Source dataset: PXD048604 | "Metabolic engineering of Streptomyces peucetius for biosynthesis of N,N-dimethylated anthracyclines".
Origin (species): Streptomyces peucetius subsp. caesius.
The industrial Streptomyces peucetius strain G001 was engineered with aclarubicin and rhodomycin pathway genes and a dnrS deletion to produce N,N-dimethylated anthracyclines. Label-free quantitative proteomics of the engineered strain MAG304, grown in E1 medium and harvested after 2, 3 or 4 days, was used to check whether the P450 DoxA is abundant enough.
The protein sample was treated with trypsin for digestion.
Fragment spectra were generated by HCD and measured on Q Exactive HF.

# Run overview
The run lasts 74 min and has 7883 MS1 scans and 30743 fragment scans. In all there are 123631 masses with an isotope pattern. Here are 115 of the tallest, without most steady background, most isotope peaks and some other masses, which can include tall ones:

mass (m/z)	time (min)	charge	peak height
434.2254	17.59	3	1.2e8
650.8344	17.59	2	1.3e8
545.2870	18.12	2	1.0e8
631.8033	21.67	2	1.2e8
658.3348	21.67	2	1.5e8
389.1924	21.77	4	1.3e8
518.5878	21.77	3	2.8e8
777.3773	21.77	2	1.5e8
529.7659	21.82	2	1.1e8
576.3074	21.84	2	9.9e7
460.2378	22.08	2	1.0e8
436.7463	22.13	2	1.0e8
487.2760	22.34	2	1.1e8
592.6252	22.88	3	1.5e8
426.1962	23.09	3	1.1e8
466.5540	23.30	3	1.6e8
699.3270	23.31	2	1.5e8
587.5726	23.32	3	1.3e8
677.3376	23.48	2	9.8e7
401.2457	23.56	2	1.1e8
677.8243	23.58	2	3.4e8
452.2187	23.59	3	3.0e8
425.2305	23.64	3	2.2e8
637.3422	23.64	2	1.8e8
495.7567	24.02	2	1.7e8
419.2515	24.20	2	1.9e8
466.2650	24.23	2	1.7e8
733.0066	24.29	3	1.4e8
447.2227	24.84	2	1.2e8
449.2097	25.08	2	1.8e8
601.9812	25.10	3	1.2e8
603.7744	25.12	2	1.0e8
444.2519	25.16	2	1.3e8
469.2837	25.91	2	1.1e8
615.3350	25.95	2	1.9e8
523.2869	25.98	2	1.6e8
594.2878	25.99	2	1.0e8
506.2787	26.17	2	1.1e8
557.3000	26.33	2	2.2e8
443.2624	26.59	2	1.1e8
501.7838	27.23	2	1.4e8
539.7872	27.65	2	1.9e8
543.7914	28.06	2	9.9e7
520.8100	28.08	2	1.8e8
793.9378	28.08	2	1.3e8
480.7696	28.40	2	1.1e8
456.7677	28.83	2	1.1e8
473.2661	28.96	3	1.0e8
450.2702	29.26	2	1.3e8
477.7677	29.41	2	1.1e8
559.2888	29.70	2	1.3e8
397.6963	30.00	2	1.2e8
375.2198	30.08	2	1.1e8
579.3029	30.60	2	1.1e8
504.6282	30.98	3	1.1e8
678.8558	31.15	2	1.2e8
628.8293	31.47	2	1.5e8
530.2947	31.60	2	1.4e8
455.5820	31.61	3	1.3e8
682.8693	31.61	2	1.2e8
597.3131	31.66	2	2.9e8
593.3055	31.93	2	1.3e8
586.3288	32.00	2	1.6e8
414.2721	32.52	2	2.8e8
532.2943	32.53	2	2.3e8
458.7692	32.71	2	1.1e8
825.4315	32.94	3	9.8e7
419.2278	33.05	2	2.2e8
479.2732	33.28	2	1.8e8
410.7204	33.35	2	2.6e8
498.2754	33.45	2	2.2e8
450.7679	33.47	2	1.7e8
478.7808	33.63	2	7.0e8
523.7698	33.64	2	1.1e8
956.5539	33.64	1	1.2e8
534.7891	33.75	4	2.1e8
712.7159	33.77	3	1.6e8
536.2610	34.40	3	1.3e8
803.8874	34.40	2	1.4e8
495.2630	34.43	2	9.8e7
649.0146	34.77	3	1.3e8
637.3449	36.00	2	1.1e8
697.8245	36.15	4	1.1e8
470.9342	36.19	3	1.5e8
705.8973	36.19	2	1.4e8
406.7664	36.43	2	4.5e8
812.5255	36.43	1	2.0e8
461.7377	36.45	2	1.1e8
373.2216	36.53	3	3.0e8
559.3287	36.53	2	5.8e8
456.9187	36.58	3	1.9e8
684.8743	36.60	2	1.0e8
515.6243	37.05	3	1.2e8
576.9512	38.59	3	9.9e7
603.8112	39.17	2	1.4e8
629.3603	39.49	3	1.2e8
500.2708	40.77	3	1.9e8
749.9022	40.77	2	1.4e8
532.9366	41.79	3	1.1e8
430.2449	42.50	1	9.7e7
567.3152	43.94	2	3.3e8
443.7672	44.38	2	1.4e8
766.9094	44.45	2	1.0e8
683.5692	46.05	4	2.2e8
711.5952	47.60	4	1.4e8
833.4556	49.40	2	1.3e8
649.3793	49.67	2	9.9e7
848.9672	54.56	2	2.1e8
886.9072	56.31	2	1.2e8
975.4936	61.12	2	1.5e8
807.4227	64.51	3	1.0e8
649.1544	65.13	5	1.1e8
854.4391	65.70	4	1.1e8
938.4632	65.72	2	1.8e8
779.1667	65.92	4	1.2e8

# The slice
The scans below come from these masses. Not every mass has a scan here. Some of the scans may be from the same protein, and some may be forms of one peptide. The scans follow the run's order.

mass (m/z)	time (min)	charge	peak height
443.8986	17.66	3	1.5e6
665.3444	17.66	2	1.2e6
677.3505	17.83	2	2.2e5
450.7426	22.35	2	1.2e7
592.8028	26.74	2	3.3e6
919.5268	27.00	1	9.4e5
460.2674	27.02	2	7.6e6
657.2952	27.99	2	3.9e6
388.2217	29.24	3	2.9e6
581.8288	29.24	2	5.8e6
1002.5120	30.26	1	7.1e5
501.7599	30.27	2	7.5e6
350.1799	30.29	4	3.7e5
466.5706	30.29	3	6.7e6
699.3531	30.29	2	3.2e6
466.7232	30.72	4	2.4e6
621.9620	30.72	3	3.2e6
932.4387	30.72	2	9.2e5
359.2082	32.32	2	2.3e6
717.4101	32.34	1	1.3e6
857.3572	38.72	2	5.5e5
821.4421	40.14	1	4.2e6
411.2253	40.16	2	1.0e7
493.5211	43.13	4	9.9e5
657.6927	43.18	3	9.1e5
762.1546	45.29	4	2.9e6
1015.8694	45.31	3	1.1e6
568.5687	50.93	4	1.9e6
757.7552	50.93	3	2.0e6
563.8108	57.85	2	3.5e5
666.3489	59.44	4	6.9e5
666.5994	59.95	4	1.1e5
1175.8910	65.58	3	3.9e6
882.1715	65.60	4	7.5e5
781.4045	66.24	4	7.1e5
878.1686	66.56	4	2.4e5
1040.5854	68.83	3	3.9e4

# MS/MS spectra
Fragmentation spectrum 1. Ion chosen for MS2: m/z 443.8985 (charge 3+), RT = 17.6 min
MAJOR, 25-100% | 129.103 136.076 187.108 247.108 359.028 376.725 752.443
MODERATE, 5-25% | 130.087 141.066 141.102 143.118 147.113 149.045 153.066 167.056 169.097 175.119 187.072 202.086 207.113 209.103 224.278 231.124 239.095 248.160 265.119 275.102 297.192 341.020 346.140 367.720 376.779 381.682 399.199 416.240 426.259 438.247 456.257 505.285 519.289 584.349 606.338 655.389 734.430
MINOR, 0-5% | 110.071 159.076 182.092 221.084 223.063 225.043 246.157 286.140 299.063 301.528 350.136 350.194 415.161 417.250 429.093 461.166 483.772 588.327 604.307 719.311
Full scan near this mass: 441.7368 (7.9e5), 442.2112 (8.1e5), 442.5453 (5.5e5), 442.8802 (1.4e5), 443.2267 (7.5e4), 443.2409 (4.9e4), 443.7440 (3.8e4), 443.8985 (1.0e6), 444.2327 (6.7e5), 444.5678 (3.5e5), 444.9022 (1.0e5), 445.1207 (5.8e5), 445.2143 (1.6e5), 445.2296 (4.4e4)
Ranked matches:
1. EYADVPAKHATK, secure, 99%
Assigned peaks: y1 147.113; y2 248.160; y4 456.257; y5 584.349; y6 655.389; y7 752.443; y7 2+ 376.725; y8 2+ 426.259; y9 2+ 483.772; y10 2+ 519.289; y1-H2O 129.103; y1-NH3 130.087; y4-H2O 438.247; y7-H2O 734.430; y7-H2O 2+ 367.720; y8-H2O 2+ 417.250; b2-H2O 275.102; b3-H2O 346.140; b4-H2O 461.166; a2 265.119; internal-PA-CO 141.102; internal-AD-CO 159.076; internal-PA 169.097; internal-AD 187.072; internal-HA 209.103; internal-ADV 286.140; internal-PAK 297.192; internal-YAD 350.136; internal-PAKHA 505.285; internal-PAKHAT 606.338; imm. H 110.071; imm. Y 136.076

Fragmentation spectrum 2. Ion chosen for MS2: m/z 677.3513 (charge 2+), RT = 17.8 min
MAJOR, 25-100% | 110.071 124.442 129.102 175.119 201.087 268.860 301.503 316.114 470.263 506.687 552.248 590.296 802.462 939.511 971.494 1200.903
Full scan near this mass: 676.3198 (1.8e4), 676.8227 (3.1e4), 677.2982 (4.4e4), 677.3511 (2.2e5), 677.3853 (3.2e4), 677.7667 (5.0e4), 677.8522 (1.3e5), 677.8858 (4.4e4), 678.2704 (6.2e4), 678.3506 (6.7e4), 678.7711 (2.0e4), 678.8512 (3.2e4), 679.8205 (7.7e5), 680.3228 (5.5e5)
Ranked matches:
1. AEDVHKSFGHVK, probable, 90%
Assigned peaks: y7 802.462; y8 939.511; y8 2+ 470.263; b2 201.087; b3 316.114; b5 552.248; y1-H2O 129.102; imm. H 110.071

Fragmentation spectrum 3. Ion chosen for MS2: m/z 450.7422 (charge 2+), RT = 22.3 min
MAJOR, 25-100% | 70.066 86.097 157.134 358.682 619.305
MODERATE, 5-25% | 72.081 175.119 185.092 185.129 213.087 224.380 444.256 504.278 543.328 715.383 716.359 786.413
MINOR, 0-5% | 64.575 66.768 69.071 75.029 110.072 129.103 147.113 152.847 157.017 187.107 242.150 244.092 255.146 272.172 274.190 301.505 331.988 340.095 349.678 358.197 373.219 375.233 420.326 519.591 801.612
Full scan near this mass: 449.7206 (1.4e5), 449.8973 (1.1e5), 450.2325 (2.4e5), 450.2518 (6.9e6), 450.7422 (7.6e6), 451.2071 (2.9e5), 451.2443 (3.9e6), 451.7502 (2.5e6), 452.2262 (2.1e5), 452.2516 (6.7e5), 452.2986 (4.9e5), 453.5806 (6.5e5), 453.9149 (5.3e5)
Ranked matches:
1. LAPDETVR, probable, 90%
Protein: D-inositol 3-phosphate glycosyltransferase (OGH68_11795, A0ABY6I8C1)
Assigned peaks: y1 175.119; y2 274.190; y3 375.233; y4 504.278; y5 619.305; y6 716.359; y6 2+ 358.682; b2 185.129; y6-H2O 2+ 349.678; a2 157.134; internal-PD-CO 185.092; internal-PD 213.087; imm. P 70.066; imm. V 72.081; imm. L/I 86.097

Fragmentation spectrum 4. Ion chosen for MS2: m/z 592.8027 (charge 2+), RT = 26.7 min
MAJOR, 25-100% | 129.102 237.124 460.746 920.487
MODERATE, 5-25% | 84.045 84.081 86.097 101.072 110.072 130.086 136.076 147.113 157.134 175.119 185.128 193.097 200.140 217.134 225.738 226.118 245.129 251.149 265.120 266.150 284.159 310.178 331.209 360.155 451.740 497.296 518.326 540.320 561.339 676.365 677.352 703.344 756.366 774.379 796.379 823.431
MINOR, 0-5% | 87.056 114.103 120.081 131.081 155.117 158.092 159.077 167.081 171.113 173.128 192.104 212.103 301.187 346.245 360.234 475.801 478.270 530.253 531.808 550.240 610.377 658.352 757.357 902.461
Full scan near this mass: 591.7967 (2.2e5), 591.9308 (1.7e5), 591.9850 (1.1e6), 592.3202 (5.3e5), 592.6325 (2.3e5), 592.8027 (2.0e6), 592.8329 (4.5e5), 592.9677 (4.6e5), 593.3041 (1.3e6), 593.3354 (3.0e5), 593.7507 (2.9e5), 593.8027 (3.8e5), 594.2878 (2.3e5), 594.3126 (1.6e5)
Ranked matches:
1. TYPFDTNKAK, secure, 99%
Assigned peaks: y1 147.113; y3 346.245; y5 561.339; y6 676.365; y7 823.431; y8 920.487; y8 2+ 460.746; b2 265.120; y1-H2O 129.102; y1-NH3 130.086; y2-H2O 200.140; y6-H2O 658.352; y8-H2O 2+ 451.740; a2 237.124; internal-PF-CO 217.134; internal-PF 245.129; internal-PFD 360.155; internal-PFDTNK 703.344; imm. K-NH3 84.081; imm. N 87.056; imm. F 120.081; imm. Y 136.076

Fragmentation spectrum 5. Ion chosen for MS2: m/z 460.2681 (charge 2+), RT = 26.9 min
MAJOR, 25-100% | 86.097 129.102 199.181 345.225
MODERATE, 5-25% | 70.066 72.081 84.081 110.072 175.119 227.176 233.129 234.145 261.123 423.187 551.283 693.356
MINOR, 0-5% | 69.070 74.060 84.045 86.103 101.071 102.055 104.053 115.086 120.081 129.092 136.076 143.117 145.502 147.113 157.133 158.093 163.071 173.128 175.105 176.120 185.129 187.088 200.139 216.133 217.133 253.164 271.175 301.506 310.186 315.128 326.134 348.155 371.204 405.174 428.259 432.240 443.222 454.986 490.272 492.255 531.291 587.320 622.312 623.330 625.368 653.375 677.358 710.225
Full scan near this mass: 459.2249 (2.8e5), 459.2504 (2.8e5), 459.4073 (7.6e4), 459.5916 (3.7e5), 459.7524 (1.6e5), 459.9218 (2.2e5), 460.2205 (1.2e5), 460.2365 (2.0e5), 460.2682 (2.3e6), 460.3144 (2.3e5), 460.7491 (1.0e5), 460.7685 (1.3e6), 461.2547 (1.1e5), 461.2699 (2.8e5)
Ranked matches:
1. ILAAKPYSG, secure, 99%
Protein: Transcription elongation factor GreA (greA, A0ABY6IAR0)
Assigned peaks: y2 163.071; y3 326.134; y4 423.187; y5 551.283; y7 693.356; b2 227.176; y4-H2O 405.174; a2 199.181; internal-LA-CO 157.133; internal-LA 185.129; internal-AK 200.139; internal-PY-CO 233.129; internal-PY 261.123; internal-AAK 271.175; internal-PYS 348.155; imm. P 70.066; imm. K-NH3 84.081; imm. L/I 86.097; imm. Y 136.076

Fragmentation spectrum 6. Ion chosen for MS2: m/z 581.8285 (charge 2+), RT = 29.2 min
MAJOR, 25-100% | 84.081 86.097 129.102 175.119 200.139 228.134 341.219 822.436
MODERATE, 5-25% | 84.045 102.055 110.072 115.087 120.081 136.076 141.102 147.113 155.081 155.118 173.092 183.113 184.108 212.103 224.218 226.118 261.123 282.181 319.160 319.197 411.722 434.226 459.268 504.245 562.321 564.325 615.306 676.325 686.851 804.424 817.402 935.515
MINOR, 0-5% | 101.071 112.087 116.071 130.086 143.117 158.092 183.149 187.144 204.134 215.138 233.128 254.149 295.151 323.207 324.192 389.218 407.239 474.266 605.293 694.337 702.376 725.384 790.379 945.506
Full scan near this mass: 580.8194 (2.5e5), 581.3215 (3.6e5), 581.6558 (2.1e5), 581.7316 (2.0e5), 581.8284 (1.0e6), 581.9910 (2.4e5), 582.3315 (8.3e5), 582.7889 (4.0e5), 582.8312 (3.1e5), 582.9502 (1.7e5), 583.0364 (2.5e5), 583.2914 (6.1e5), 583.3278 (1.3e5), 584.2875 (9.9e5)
Ranked matches:
1. NLIPYKDTAK, secure, 99%
Protein: D-inositol 3-phosphate glycosyltransferase (OGH68_11795, A0ABY6I8C1)
Assigned peaks: y1 147.113; y3 319.197; y4 434.226; y5 562.321; y6 725.384; y7 822.436; y7 2+ 411.722; y8 935.515; b2 228.134; b3 341.219; b8 945.506; y1-H2O 129.102; y1-NH3 130.086; y7-H2O 804.424; b3-H2O 323.207; b3-NH3 324.192; a2 200.139; internal-TA-H2O 155.081; internal-TA 173.092; internal-PY-CO 233.128; internal-PY 261.123; internal-PYK 389.218; internal-PYKD 504.245; internal-PYKDT 605.293; imm. K-NH3 84.081; imm. L/I 86.097; imm. Y 136.076

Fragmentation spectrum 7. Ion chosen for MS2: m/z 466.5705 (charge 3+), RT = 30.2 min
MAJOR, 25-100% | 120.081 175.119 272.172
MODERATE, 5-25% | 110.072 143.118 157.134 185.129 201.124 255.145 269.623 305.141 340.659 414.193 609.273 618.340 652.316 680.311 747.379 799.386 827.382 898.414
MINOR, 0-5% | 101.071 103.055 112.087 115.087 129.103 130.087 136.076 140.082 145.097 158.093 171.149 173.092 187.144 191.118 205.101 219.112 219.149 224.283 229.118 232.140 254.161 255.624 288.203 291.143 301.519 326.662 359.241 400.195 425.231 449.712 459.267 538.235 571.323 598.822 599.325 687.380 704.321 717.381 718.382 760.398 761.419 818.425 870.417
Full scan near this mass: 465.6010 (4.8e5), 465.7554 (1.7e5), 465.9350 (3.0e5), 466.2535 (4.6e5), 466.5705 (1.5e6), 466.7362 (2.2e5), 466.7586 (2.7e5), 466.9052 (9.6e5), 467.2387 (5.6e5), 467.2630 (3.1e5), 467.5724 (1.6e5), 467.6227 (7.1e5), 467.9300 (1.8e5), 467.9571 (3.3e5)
Ranked matches:
1. HRDEAAFAIDPR, secure, 99%
Protein: D-inositol 3-phosphate glycosyltransferase (OGH68_11795, A0ABY6I8C1)
Assigned peaks: y1 175.119; y2 272.172; y5 571.323; y6 718.382; b3 2+ 205.101; b4 538.235; b4 2+ 269.623; b5 609.273; b5 2+ 305.141; b6 680.311; b6 2+ 340.659; b7 827.382; b7 2+ 414.193; b8 898.414; b8 2+ 449.712; y1-NH3 158.093; y2-H2O 254.161; y2-NH3 255.145; a6 652.316; a7 799.386; a8 870.417; internal-AI-CO 157.134; internal-AI 185.129; internal-AF-CO 191.118; internal-ID-CO 201.124; internal-AF 219.112; internal-ID 229.118; imm. H 110.072; imm. R-NH3 112.087; imm. F 120.081

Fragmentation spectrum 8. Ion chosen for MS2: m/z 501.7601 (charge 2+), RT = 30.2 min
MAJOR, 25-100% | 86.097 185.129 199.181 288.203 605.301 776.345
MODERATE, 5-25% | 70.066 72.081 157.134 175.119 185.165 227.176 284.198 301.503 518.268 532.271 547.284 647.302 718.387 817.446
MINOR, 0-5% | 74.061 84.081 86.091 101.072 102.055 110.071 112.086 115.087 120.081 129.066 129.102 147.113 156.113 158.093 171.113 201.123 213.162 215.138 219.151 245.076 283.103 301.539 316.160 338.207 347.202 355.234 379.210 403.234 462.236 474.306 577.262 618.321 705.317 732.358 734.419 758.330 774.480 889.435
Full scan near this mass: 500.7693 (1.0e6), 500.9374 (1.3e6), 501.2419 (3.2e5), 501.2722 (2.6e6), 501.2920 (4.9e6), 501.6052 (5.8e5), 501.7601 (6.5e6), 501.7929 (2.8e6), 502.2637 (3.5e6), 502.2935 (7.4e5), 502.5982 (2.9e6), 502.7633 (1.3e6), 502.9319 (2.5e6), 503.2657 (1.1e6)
Ranked matches:
1. LIEDEDLR, secure, 99%
Protein: D-inositol 3-phosphate glycosyltransferase (OGH68_11795, A0ABY6I8C1)
Assigned peaks: y1 175.119; y2 288.203; y3 403.234; y4 532.271; y5 647.302; y6 776.345; y7 889.435; b2 227.176; y1-NH3 158.093; y6-H2O 758.330; b3-H2O 338.207; a2 199.181; internal-ED 245.076; imm. L/I 86.097; imm. E 102.055; imm. R-NH3 112.086

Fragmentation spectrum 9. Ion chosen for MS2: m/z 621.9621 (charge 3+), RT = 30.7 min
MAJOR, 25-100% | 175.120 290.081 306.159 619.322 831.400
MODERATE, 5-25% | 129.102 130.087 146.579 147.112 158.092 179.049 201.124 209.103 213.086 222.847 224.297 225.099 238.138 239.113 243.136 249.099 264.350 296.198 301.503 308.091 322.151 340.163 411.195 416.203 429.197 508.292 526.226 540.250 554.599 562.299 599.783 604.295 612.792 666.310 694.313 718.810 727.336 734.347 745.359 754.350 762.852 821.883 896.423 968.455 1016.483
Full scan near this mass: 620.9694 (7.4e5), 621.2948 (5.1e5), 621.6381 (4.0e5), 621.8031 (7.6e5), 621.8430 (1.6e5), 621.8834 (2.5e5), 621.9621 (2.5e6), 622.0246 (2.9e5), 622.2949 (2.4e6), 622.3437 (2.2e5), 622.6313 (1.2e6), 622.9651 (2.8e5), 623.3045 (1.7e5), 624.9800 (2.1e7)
Ranked matches:
1. TTHADIEQHPDLAEMR, secure, 99%
Protein: SPW repeat protein (OGH68_28920, A0ABY6IDP1)
Assigned peaks: y1 175.120; y2 306.159; y5 619.322; y6 734.347; y7 831.400; y7 2+ 416.203; y8 968.455; y12 2+ 727.336; y13 2+ 762.852; b3 340.163; b4 411.195; b5 526.226; b8 896.423; y1-NH3 158.092; y3-H2O 2+ 209.103; y9-NH3 2+ 540.250; y13-NH3 2+ 754.350; b3-H2O 322.151; internal-PD 213.086; internal-TH 239.113; internal-ADIE 429.197

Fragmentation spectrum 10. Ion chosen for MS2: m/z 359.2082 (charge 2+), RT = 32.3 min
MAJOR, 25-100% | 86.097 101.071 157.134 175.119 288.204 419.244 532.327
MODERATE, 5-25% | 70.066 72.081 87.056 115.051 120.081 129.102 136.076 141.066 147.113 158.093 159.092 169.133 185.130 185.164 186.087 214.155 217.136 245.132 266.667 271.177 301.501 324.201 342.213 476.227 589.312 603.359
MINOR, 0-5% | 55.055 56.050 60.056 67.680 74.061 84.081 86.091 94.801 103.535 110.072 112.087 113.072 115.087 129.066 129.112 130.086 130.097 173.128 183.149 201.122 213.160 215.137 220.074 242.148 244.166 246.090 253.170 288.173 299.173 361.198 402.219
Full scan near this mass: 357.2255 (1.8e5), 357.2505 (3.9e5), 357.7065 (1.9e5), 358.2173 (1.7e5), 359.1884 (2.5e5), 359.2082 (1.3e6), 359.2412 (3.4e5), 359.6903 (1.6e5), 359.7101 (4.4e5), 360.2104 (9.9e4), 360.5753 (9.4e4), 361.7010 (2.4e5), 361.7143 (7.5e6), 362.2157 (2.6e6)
Ranked matches:
1. GGALMLR, probable, 95%
Protein: D-inositol 3-phosphate glycosyltransferase (OGH68_11795, A0ABY6I8C1)
Assigned peaks: y1 175.119; y2 288.204; y3 419.244; y4 532.327; y4 2+ 266.667; y5 603.359; b2 115.051; b3 186.087; b4 299.173; y2-NH3 271.177; y3-NH3 402.219; a2 87.056; a3 158.093; internal-GA-CO 101.071; internal-GA 129.066; internal-AL-CO 157.134; internal-AL 185.130; internal-LM-CO 217.136; internal-LM 245.132; imm. L/I 86.097; imm. R-NH3 112.087

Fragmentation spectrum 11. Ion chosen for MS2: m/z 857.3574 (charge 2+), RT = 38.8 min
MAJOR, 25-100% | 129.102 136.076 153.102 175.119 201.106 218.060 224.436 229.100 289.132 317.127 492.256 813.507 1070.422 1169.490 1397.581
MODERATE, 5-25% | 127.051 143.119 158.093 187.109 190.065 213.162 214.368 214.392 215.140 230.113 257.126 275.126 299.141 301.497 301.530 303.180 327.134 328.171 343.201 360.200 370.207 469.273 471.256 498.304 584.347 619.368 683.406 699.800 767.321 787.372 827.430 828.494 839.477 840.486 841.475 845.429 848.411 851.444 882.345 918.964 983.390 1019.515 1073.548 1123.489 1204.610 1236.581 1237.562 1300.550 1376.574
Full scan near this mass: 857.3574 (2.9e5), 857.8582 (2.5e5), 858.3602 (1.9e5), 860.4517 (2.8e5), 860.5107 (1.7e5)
Ranked matches:
1. C[+57.0215]GVPMVSTDC[+57.0215]DYGPR, secure, 99%
Protein: D-inositol 3-phosphate glycosyltransferase (OGH68_11795, A0ABY6I8C1)
Assigned peaks: y1 175.119; y4 492.256; y6 767.321; y7 882.345; y8 983.390; y9 1070.422; y10 1169.490; y12 1397.581; b2 218.060; b3 317.127; y1-NH3 158.093; a2 190.065; a3 289.132; internal-VS 187.109; internal-PM-CO 201.106; internal-PM 229.100; internal-VPM 328.171; imm. Y 136.076

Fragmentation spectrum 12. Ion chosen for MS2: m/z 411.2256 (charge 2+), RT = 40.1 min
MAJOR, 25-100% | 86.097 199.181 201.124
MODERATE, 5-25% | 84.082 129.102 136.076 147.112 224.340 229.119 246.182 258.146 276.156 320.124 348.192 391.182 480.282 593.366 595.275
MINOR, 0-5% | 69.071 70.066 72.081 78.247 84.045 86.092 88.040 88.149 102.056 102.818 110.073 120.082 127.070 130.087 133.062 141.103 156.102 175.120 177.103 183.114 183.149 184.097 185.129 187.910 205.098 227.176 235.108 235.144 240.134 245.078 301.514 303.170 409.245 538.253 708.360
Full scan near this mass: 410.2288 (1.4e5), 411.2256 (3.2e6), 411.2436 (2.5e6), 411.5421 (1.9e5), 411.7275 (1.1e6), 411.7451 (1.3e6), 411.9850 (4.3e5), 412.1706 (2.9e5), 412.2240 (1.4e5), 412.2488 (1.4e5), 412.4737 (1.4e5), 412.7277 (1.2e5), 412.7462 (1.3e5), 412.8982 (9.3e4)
Ranked matches:
1. ILGFDEK, secure, 99%
Assigned peaks: y1 147.112; y2 276.156; y3 391.182; y4 538.253; y5 595.275; y6 708.360; b2 227.176; y1-H2O 129.102; y1-NH3 130.087; y2-H2O 258.146; a2 199.181; internal-GF-CO 177.103; internal-GF 205.098; internal-DE 245.078; internal-GFD 320.124; imm. E-H2O 84.045; imm. K-NH3 84.082; imm. L/I 86.097; imm. D 88.040; imm. E 102.056; imm. F 120.082

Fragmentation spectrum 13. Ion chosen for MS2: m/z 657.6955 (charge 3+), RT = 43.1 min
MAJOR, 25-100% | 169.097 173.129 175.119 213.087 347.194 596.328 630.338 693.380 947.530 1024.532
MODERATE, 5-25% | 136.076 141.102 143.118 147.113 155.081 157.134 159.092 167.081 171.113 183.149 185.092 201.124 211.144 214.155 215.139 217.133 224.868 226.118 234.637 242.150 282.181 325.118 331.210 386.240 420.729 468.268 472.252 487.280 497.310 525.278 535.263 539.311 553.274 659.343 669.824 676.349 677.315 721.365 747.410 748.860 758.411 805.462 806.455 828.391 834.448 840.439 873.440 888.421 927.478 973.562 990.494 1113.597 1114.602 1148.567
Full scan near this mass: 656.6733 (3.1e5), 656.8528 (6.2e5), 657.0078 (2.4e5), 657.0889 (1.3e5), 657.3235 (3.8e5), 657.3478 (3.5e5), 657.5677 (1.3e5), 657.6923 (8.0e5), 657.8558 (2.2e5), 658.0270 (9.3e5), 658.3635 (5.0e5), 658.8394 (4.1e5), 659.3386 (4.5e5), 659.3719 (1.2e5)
Ranked matches:
1. TVNTHPALLPSFPGAHGVR, probable, 90%
Assigned peaks: y1 175.119; y3 331.210; y4 468.268; y4 2+ 234.637; y5 539.311; y6 596.328; y7 693.380; y7 2+ 347.194; y8 2+ 420.729; y9 927.478; y10 1024.532; b2 201.124; b5 553.274; b7 721.365; b8 834.448; b9 947.530; y7-NH3 676.349; b5-H2O 535.263; b11-H2O 1113.597; a2 173.129; a5 525.278; a8 806.455; internal-PA-CO 141.102; internal-PG 155.081; internal-PS-H2O 167.081; internal-PA 169.097; internal-LP-CO 183.149; internal-PS 185.092; internal-LP 211.144; internal-PGA 226.118; internal-PAL 282.181; b11-H2O isotope 1114.602

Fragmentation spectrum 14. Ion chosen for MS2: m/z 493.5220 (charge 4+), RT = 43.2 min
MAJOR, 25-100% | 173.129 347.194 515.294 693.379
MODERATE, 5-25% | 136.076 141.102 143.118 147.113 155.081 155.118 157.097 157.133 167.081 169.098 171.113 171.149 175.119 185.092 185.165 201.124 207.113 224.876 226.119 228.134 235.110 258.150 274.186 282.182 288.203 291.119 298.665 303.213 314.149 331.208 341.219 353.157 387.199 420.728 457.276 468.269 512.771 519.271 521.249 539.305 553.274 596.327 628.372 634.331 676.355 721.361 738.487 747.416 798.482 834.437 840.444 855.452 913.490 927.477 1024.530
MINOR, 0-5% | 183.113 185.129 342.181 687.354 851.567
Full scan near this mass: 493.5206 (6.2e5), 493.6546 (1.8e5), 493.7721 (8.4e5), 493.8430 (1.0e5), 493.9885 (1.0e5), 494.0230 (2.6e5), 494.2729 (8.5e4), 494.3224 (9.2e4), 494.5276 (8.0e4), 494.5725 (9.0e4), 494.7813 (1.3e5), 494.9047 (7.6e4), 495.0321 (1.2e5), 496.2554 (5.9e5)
Same neutral mass as scan 13, in a different charge state and at about the same time. Recurring here: scan 13's y4, y5, y6, y7, y7 2+, y8 2+, y9 and y10.
Ranked matches:
1. TVNTHPALLPSFPGAHGVR, secure, 99%
Assigned peaks: y1 175.119; y2 274.186; y3 331.208; y4 468.269; y5 539.305; y6 596.327; y6 2+ 298.665; y7 693.379; y7 2+ 347.194; y8 840.444; y8 2+ 420.728; y9 927.477; y10 1024.530; y10 2+ 512.771; y10 3+ 342.181; b2 201.124; b5 553.274; b7 721.361; b8 834.437; y7-NH3 676.355; b2-H2O 183.113; a2 173.129; internal-PA-CO 141.102; internal-PG 155.081; internal-GV 157.097; internal-AL-CO 157.133; internal-PS-H2O 167.081; internal-PA 169.098; internal-PS 185.092; internal-AL 185.129; internal-SF-CO 207.113; internal-PGA 226.119; internal-SF 235.110; internal-PAL 282.182; internal-NTH 353.157; internal-PGAHGV 519.271
Probably mixed in: LKLVQVGLLPDRK, 3+, precursor 493.65. Ions: y1 147.113; y2 303.213; y4 515.294; b7 738.487; y7 798.482; b8 851.567

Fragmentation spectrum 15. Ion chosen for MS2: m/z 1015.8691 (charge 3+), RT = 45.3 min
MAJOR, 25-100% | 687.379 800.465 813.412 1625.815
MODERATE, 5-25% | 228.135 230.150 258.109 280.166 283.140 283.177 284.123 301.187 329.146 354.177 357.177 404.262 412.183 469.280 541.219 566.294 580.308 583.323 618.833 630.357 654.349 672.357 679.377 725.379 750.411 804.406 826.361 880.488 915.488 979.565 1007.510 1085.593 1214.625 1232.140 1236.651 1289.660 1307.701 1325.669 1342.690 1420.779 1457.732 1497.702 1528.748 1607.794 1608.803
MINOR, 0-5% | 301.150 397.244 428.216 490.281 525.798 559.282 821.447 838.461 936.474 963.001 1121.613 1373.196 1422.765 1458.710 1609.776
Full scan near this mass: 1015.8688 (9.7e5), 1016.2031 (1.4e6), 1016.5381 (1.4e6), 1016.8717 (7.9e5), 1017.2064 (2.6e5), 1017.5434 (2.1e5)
Ranked matches:
1. TKAPANPTVVAADAIPADQEGLDIGPETRK, secure, 99%
Assigned peaks: y3 404.262; y5 630.357; y6 687.379; y7 800.465; y8 915.488; y10 1085.593; y11 1214.625; y12 1342.690; y13 1457.732; y14 1528.748; y15 1625.815; y15 2+ 813.412; y18 2+ 963.001; y24 2+ 1232.140; y27 2+ 1373.196; b2 230.150; b3 301.187; b5 469.280; b6 583.323; b9 880.488; b10 979.565; b10 2+ 490.281; b11 2+ 525.798; b12 1121.613; b13 1236.651; b13 2+ 618.833; b14 1307.701; b14 2+ 654.349; b15 1420.779; y12-NH3 1325.669; y15-H2O 1607.794; y15-NH3 1608.803; y15-H2O 2+ 804.406; b3-H2O 283.177; b6-NH3 566.294; b14-H2O 1289.660; b16-H2O 2+ 750.411; internal-QE 258.109; internal-PAN 283.140; internal-PAD 284.123; internal-AADA 329.146; internal-APAN 354.177; internal-VAAD 357.177; internal-PTVV 397.244; internal-PADQ 412.183; internal-QEGL 428.216; internal-PANPTV 580.308

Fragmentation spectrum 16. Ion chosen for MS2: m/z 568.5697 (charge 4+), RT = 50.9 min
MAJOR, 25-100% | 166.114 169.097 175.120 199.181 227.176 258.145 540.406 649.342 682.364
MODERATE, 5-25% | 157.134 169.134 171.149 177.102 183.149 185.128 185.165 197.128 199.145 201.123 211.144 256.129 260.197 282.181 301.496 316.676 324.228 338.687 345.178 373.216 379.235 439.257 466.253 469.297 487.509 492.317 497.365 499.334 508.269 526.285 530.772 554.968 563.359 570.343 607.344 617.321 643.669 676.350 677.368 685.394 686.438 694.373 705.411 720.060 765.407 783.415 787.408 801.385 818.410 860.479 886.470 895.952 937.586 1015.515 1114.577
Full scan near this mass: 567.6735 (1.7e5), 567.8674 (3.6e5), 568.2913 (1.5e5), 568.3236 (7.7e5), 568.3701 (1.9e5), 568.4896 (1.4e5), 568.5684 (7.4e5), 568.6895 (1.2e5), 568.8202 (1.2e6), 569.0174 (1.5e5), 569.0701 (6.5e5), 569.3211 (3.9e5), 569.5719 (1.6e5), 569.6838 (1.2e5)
Ranked matches:
1. ILVPADRLAYVEIGEATERR, secure, 99%
Assigned peaks: y1 175.120; y2 2+ 166.114; y5 2+ 316.676; y7 818.410; y8 2+ 466.253; y9 2+ 530.772; y14 3+ 554.968; y17 3+ 649.342; y18 3+ 682.364; y19 3+ 720.060; b2 227.176; y7-NH3 801.385; a2 199.181; internal-LA-CO 157.134; internal-PA 169.097; internal-VP-CO 169.134; internal-LA 185.128; internal-VP 197.128

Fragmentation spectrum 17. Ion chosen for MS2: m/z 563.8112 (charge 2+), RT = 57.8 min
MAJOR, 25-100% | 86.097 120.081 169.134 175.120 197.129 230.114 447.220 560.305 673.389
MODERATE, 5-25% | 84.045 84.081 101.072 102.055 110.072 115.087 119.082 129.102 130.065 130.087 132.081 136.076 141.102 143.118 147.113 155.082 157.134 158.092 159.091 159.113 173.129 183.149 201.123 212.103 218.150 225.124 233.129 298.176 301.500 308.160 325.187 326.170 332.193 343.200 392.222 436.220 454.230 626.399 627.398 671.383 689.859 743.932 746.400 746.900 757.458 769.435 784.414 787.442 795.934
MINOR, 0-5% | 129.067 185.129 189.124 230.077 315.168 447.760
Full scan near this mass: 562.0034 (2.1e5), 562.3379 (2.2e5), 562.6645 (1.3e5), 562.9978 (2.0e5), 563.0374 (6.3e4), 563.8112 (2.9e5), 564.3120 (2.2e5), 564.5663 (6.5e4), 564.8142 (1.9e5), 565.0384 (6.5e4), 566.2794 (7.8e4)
Ranked matches:
1. [-17.0265]-QLTQLLDNAK, secure, 99%
Protein: Transcription elongation factor GreA (greA, A0ABY6IAR0)
Assigned peaks: y1 147.113; y2 218.150; y3 332.193; y4 447.220; y5 560.305; y6 673.389; b2 225.124; b3 326.170; b4 454.230; y1-H2O 129.102; y1-NH3 130.087; y2-NH3 201.123; y3-NH3 315.168; y7-NH3 784.414; y7-H2O 2+ 392.222; b3-H2O 308.160; b4-H2O 436.220; a1 84.045; a2 197.129; a3 298.176; internal-TQ-H2O 212.103; internal-DN 230.077; internal-TQ 230.114; internal-LTQ-H2O 325.187; internal-LTQ 343.200; imm. K-NH3 84.081; imm. L/I 86.097; imm. Q 101.072

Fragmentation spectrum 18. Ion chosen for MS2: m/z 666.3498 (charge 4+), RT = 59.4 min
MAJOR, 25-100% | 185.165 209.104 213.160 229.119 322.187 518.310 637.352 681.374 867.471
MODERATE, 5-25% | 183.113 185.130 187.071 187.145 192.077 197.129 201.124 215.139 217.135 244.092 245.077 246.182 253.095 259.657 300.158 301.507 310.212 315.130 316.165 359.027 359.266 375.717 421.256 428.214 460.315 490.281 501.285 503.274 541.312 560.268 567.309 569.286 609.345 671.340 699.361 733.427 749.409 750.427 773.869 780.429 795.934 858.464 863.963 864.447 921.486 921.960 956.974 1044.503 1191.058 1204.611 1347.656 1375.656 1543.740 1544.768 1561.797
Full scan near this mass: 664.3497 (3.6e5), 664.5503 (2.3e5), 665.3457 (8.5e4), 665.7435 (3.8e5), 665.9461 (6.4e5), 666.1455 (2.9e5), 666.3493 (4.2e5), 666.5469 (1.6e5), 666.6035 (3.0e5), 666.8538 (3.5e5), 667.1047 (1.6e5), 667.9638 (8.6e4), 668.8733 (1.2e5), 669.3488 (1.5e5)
Ranked matches:
1. AHIPAFLADETPRNYVSVYPFVR, secure, 99%
Assigned peaks: y3 421.256; y4 518.310; y4 2+ 259.657; y5 681.374; y6 780.429; y7 867.471; y14 2+ 863.963; y16 2+ 956.974; y22 3+ 864.447; b2 209.104; b3 322.187; b5 490.281; b6 637.352; b7 750.427; b7 2+ 375.717; y4-NH3 501.285; internal-LAD 300.158; internal-PAF 316.165

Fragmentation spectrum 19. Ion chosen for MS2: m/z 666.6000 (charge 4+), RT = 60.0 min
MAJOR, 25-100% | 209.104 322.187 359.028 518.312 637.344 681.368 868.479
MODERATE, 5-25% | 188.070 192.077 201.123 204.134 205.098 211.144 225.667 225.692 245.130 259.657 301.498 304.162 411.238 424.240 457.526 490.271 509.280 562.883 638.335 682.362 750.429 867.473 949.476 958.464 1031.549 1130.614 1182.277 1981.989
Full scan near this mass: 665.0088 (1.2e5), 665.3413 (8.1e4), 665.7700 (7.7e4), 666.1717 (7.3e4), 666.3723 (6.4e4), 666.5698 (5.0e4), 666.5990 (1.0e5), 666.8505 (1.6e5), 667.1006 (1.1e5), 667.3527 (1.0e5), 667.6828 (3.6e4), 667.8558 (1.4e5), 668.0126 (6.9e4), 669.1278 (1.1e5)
Ranked matches:
1. AHIPAFLADETPRNYVSVYPFVR selected as M+1, uncertain, 50%
2. AHIPAFLADETPRN[+0.9840]YVSVYPFVR, uncertain, 40%
Assigned peaks for the first candidate: y4 518.312; y4 2+ 259.657; y5 681.368; y7 867.473; y16 3+ 638.335; b2 209.104; b3 322.187; b5 490.271; b6 637.344; b7 750.429; b8 2+ 411.238; b18 1981.989; internal-IP 211.144; internal-PF 245.130; y7 isotope 868.479

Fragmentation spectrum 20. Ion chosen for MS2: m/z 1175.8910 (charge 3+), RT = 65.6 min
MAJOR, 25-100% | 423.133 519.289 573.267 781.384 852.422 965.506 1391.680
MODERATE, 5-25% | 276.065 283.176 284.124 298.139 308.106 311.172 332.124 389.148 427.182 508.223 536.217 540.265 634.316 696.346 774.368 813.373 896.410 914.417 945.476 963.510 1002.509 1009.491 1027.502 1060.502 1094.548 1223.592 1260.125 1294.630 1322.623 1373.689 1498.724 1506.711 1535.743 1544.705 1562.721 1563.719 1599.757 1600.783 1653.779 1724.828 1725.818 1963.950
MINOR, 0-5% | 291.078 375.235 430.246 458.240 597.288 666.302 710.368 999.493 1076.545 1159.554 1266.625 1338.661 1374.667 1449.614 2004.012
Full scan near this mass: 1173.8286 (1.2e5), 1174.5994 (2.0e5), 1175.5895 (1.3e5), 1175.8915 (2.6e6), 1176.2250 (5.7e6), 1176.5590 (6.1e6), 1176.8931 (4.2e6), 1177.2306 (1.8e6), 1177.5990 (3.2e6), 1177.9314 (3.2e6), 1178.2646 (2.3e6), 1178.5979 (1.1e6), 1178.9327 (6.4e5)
Ranked matches:
1. FC[+57.0215]DLPGVM[+15.9949]QHFTIPAAAFDPAEELAFDGSSIR, secure, 98%
Assigned peaks: y3 375.235; y5 519.289; y6 634.316; y7 781.384; y8 852.422; y9 965.506; y10 1094.548; y11 1223.592; y12 1294.630; y13 1391.680; y13 2+ 696.346; y14 1506.711; y15 1653.779; y16 1724.828; y19 1963.950; b2 308.106; b3 423.133; b4 536.217; b13 1562.721; y10-H2O 1076.545; y13-NH3 1374.667; y30-H2O 2+ 1600.783; b13-CH4SO 1498.724; b13-H2O 1544.705; a4 508.223; internal-C[+57.0215]D 276.065; internal-DPA 284.124; internal-PAE 298.139; internal-PAAA 311.172; internal-C[+57.0215]DL 389.148; internal-PAEE 427.182; internal-PAAAF 458.240; internal-PAEEL 540.265; internal-PAAAFD 573.267; internal-PGVM[+15.9949]QH 666.302; b13 isotope 1563.719; y16 isotope 1725.818

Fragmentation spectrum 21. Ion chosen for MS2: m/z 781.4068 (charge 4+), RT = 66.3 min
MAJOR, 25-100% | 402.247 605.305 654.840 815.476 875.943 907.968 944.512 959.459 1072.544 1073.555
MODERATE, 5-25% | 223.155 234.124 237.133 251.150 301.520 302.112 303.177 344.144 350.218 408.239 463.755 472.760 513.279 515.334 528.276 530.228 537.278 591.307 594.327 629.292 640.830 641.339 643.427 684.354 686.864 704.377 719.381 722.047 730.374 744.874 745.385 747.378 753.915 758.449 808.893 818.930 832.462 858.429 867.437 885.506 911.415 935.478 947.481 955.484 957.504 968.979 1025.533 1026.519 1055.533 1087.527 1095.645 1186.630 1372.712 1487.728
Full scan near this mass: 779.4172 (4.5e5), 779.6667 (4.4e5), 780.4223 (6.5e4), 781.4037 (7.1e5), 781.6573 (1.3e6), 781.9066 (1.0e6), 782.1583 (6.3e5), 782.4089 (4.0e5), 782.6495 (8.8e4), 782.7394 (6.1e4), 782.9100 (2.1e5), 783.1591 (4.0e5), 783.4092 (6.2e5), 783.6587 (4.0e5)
Ranked matches:
1. IQRDSFPDLHVVVEDWIEEGDKIVQR, secure, 99%
Assigned peaks: y2 303.177; y3 402.247; y4 515.334; y5 643.427; y6 758.449; y7 815.476; y7 2+ 408.239; y8 944.512; y8 2+ 472.760; y9 1073.555; y9 2+ 537.278; y10 1186.630; y11 1372.712; y11 2+ 686.864; y12 1487.728; y13 2+ 808.893; y14 2+ 858.429; y15 2+ 907.968; y16 2+ 957.504; y17 3+ 684.354; y18 3+ 722.047; b4 513.279; b6 747.378; b8 959.459; b9 1072.544; b10 2+ 605.305; b11 2+ 654.840; b12 2+ 704.377; b13 2+ 753.915; b15 2+ 875.943; b16 2+ 968.979; b17 2+ 1025.533; y8-H2O 2+ 463.755; y9-H2O 2+ 528.276; b9-NH3 1055.533; b13-NH3 2+ 745.385; b15-NH3 2+ 867.437; a6 719.381; internal-LH-CO 223.155; internal-HV 237.133; internal-LH 251.150; internal-DW 302.112; internal-VED 344.144; internal-LHV 350.218; internal-VEDW 530.228

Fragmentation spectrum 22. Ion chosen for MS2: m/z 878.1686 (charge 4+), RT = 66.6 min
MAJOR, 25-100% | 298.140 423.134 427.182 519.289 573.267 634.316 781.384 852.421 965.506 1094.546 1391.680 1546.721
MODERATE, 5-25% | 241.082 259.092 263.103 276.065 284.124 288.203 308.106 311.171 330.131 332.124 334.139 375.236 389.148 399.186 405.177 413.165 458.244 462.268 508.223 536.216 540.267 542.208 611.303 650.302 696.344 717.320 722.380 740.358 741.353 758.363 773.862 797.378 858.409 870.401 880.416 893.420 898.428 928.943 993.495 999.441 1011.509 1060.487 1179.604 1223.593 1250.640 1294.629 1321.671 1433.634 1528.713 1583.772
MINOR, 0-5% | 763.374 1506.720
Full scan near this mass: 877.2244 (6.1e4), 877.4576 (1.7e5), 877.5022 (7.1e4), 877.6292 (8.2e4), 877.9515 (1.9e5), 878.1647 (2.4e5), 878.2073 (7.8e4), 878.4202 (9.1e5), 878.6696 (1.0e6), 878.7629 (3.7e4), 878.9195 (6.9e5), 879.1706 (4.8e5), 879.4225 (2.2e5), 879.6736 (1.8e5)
Against scan 20, this peptide measures about 16.01 Da lighter. The peaks in common include that scan's y8, y9, y10, y11, y12, y13, y13 2+ and y14. Shifted by that mass: that scan's b13 to 1546.721.
Ranked matches:
1. FC[+57.0215]DLPGVMQHFTIPAAAFDPAEELAFDGSSIR, secure, 99%
Assigned peaks: y2 288.203; y3 375.236; y4 462.268; y5 519.289; y6 634.316; y7 781.384; y8 852.421; y9 965.506; y10 1094.546; y11 1223.593; y12 1294.629; y13 1391.680; y13 2+ 696.344; y14 1506.720; y17 2+ 898.428; b2 308.106; b3 423.134; b4 536.216; b12 1433.634; b12 2+ 717.320; b13 1546.721; b13 2+ 773.862; b16 2+ 893.420; b17 2+ 928.943; y7-H2O 763.374; b13-H2O 1528.713; a4 508.223; internal-EE-H2O 241.082; internal-EE 259.092; internal-FD 263.103; internal-C[+57.0215]D 276.065; internal-DPA 284.124; internal-PAE 298.140; internal-PAAA 311.171; internal-AEE 330.131; internal-AFD 334.139; internal-C[+57.0215]DL 389.148; internal-AAFD 405.177; internal-DPAE 413.165; internal-PAEE 427.182; internal-PAEEL 540.267; internal-PAAAFD 573.267; internal-PAEELA 611.303

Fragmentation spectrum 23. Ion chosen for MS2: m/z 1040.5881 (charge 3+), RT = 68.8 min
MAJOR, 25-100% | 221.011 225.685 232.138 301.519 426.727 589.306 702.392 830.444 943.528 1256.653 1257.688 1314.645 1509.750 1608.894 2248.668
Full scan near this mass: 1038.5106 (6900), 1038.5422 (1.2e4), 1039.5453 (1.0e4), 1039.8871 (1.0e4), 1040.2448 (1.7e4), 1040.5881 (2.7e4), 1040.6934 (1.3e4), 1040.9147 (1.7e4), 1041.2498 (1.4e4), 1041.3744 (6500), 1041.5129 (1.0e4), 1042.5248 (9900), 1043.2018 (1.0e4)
Ranked matches:
1. RMTTEEPGQLLGPVPAALLSLLQISQQAR selected as M+2, uncertain, 55%
Assigned peaks: y5 589.306; y6 702.392; y7 830.444; y8 943.528; b11 1256.653; b14 1509.750

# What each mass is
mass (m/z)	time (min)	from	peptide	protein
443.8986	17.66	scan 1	EYADVPAKHATK	-
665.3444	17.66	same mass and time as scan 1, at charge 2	EYADVPAKHATK	-
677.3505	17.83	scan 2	AEDVHKSFGHVK	-
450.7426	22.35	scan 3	LAPDETVR	D-inositol 3-phosphate glycosyltransferase (A0ABY6I8C1)
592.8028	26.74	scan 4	TYPFDTNKAK	-
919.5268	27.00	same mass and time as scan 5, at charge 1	ILAAKPYSG	greA
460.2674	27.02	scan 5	ILAAKPYSG	greA
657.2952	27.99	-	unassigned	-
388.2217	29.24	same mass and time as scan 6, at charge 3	NLIPYKDTAK	D-inositol 3-phosphate glycosyltransferase (A0ABY6I8C1)
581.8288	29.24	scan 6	NLIPYKDTAK	D-inositol 3-phosphate glycosyltransferase (A0ABY6I8C1)
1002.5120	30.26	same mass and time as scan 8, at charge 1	LIEDEDLR	D-inositol 3-phosphate glycosyltransferase (A0ABY6I8C1)
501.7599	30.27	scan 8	LIEDEDLR	D-inositol 3-phosphate glycosyltransferase (A0ABY6I8C1)
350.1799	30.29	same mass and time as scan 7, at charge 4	HRDEAAFAIDPR	D-inositol 3-phosphate glycosyltransferase (A0ABY6I8C1)
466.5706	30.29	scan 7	HRDEAAFAIDPR	D-inositol 3-phosphate glycosyltransferase (A0ABY6I8C1)
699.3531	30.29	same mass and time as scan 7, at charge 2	HRDEAAFAIDPR	D-inositol 3-phosphate glycosyltransferase (A0ABY6I8C1)
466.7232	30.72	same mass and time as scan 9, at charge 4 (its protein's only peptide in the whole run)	TTHADIEQHPDLAEMR	SPW repeat protein (A0ABY6IDP1) (rests on one peptide)
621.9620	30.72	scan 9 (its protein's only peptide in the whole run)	TTHADIEQHPDLAEMR	SPW repeat protein (A0ABY6IDP1) (rests on one peptide)
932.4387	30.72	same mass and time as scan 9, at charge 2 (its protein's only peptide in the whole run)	TTHADIEQHPDLAEMR	SPW repeat protein (A0ABY6IDP1) (rests on one peptide)
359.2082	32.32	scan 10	GGALMLR	D-inositol 3-phosphate glycosyltransferase (A0ABY6I8C1)
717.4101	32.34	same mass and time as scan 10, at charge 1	GGALMLR	D-inositol 3-phosphate glycosyltransferase (A0ABY6I8C1)
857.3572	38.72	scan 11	C[+57.0215]GVPMVSTDC[+57.0215]DYGPR	D-inositol 3-phosphate glycosyltransferase (A0ABY6I8C1)
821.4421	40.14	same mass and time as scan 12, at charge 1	ILGFDEK	-
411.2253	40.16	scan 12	ILGFDEK	-
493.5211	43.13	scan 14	TVNTHPALLPSFPGAHGVR	-
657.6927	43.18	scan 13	TVNTHPALLPSFPGAHGVR	-
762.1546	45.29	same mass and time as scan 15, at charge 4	TKAPANPTVVAADAIPADQEGLDIGPETRK	-
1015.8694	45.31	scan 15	TKAPANPTVVAADAIPADQEGLDIGPETRK	-
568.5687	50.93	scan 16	ILVPADRLAYVEIGEATERR	-
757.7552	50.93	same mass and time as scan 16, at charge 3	ILVPADRLAYVEIGEATERR	-
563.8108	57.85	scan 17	[-17.0265]-QLTQLLDNAK	greA
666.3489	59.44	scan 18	AHIPAFLADETPRNYVSVYPFVR	-
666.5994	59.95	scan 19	AHIPAFLADETPRNYVSVYPFVR selected as M+1 (uncertain)	-
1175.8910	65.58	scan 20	FC[+57.0215]DLPGVM[+15.9949]QHFTIPAAAFDPAEELAFDGSSIR	-
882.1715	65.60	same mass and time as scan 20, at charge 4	FC[+57.0215]DLPGVM[+15.9949]QHFTIPAAAFDPAEELAFDGSSIR	-
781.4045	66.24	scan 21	IQRDSFPDLHVVVEDWIEEGDKIVQR	-
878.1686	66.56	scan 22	FC[+57.0215]DLPGVMQHFTIPAAAFDPAEELAFDGSSIR	-
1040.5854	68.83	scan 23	RMTTEEPGQLLGPVPAALLSLLQISQQAR selected as M+2 (uncertain)	-

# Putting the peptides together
- Scans 3, 6, 7, 8, 10 and 11: 6 peptides of D-inositol 3-phosphate glycosyltransferase (OGH68_11795, A0ABY6I8C1). These scans cover residues 41-52, 300-314, 341-348 and 490-514 of its 676 residues.
- Scans 5 and 17: 2 peptides of Transcription elongation factor GreA (greA, A0ABY6IAR0). These scans cover residues 69-78 and 157-165 of its 165 residues.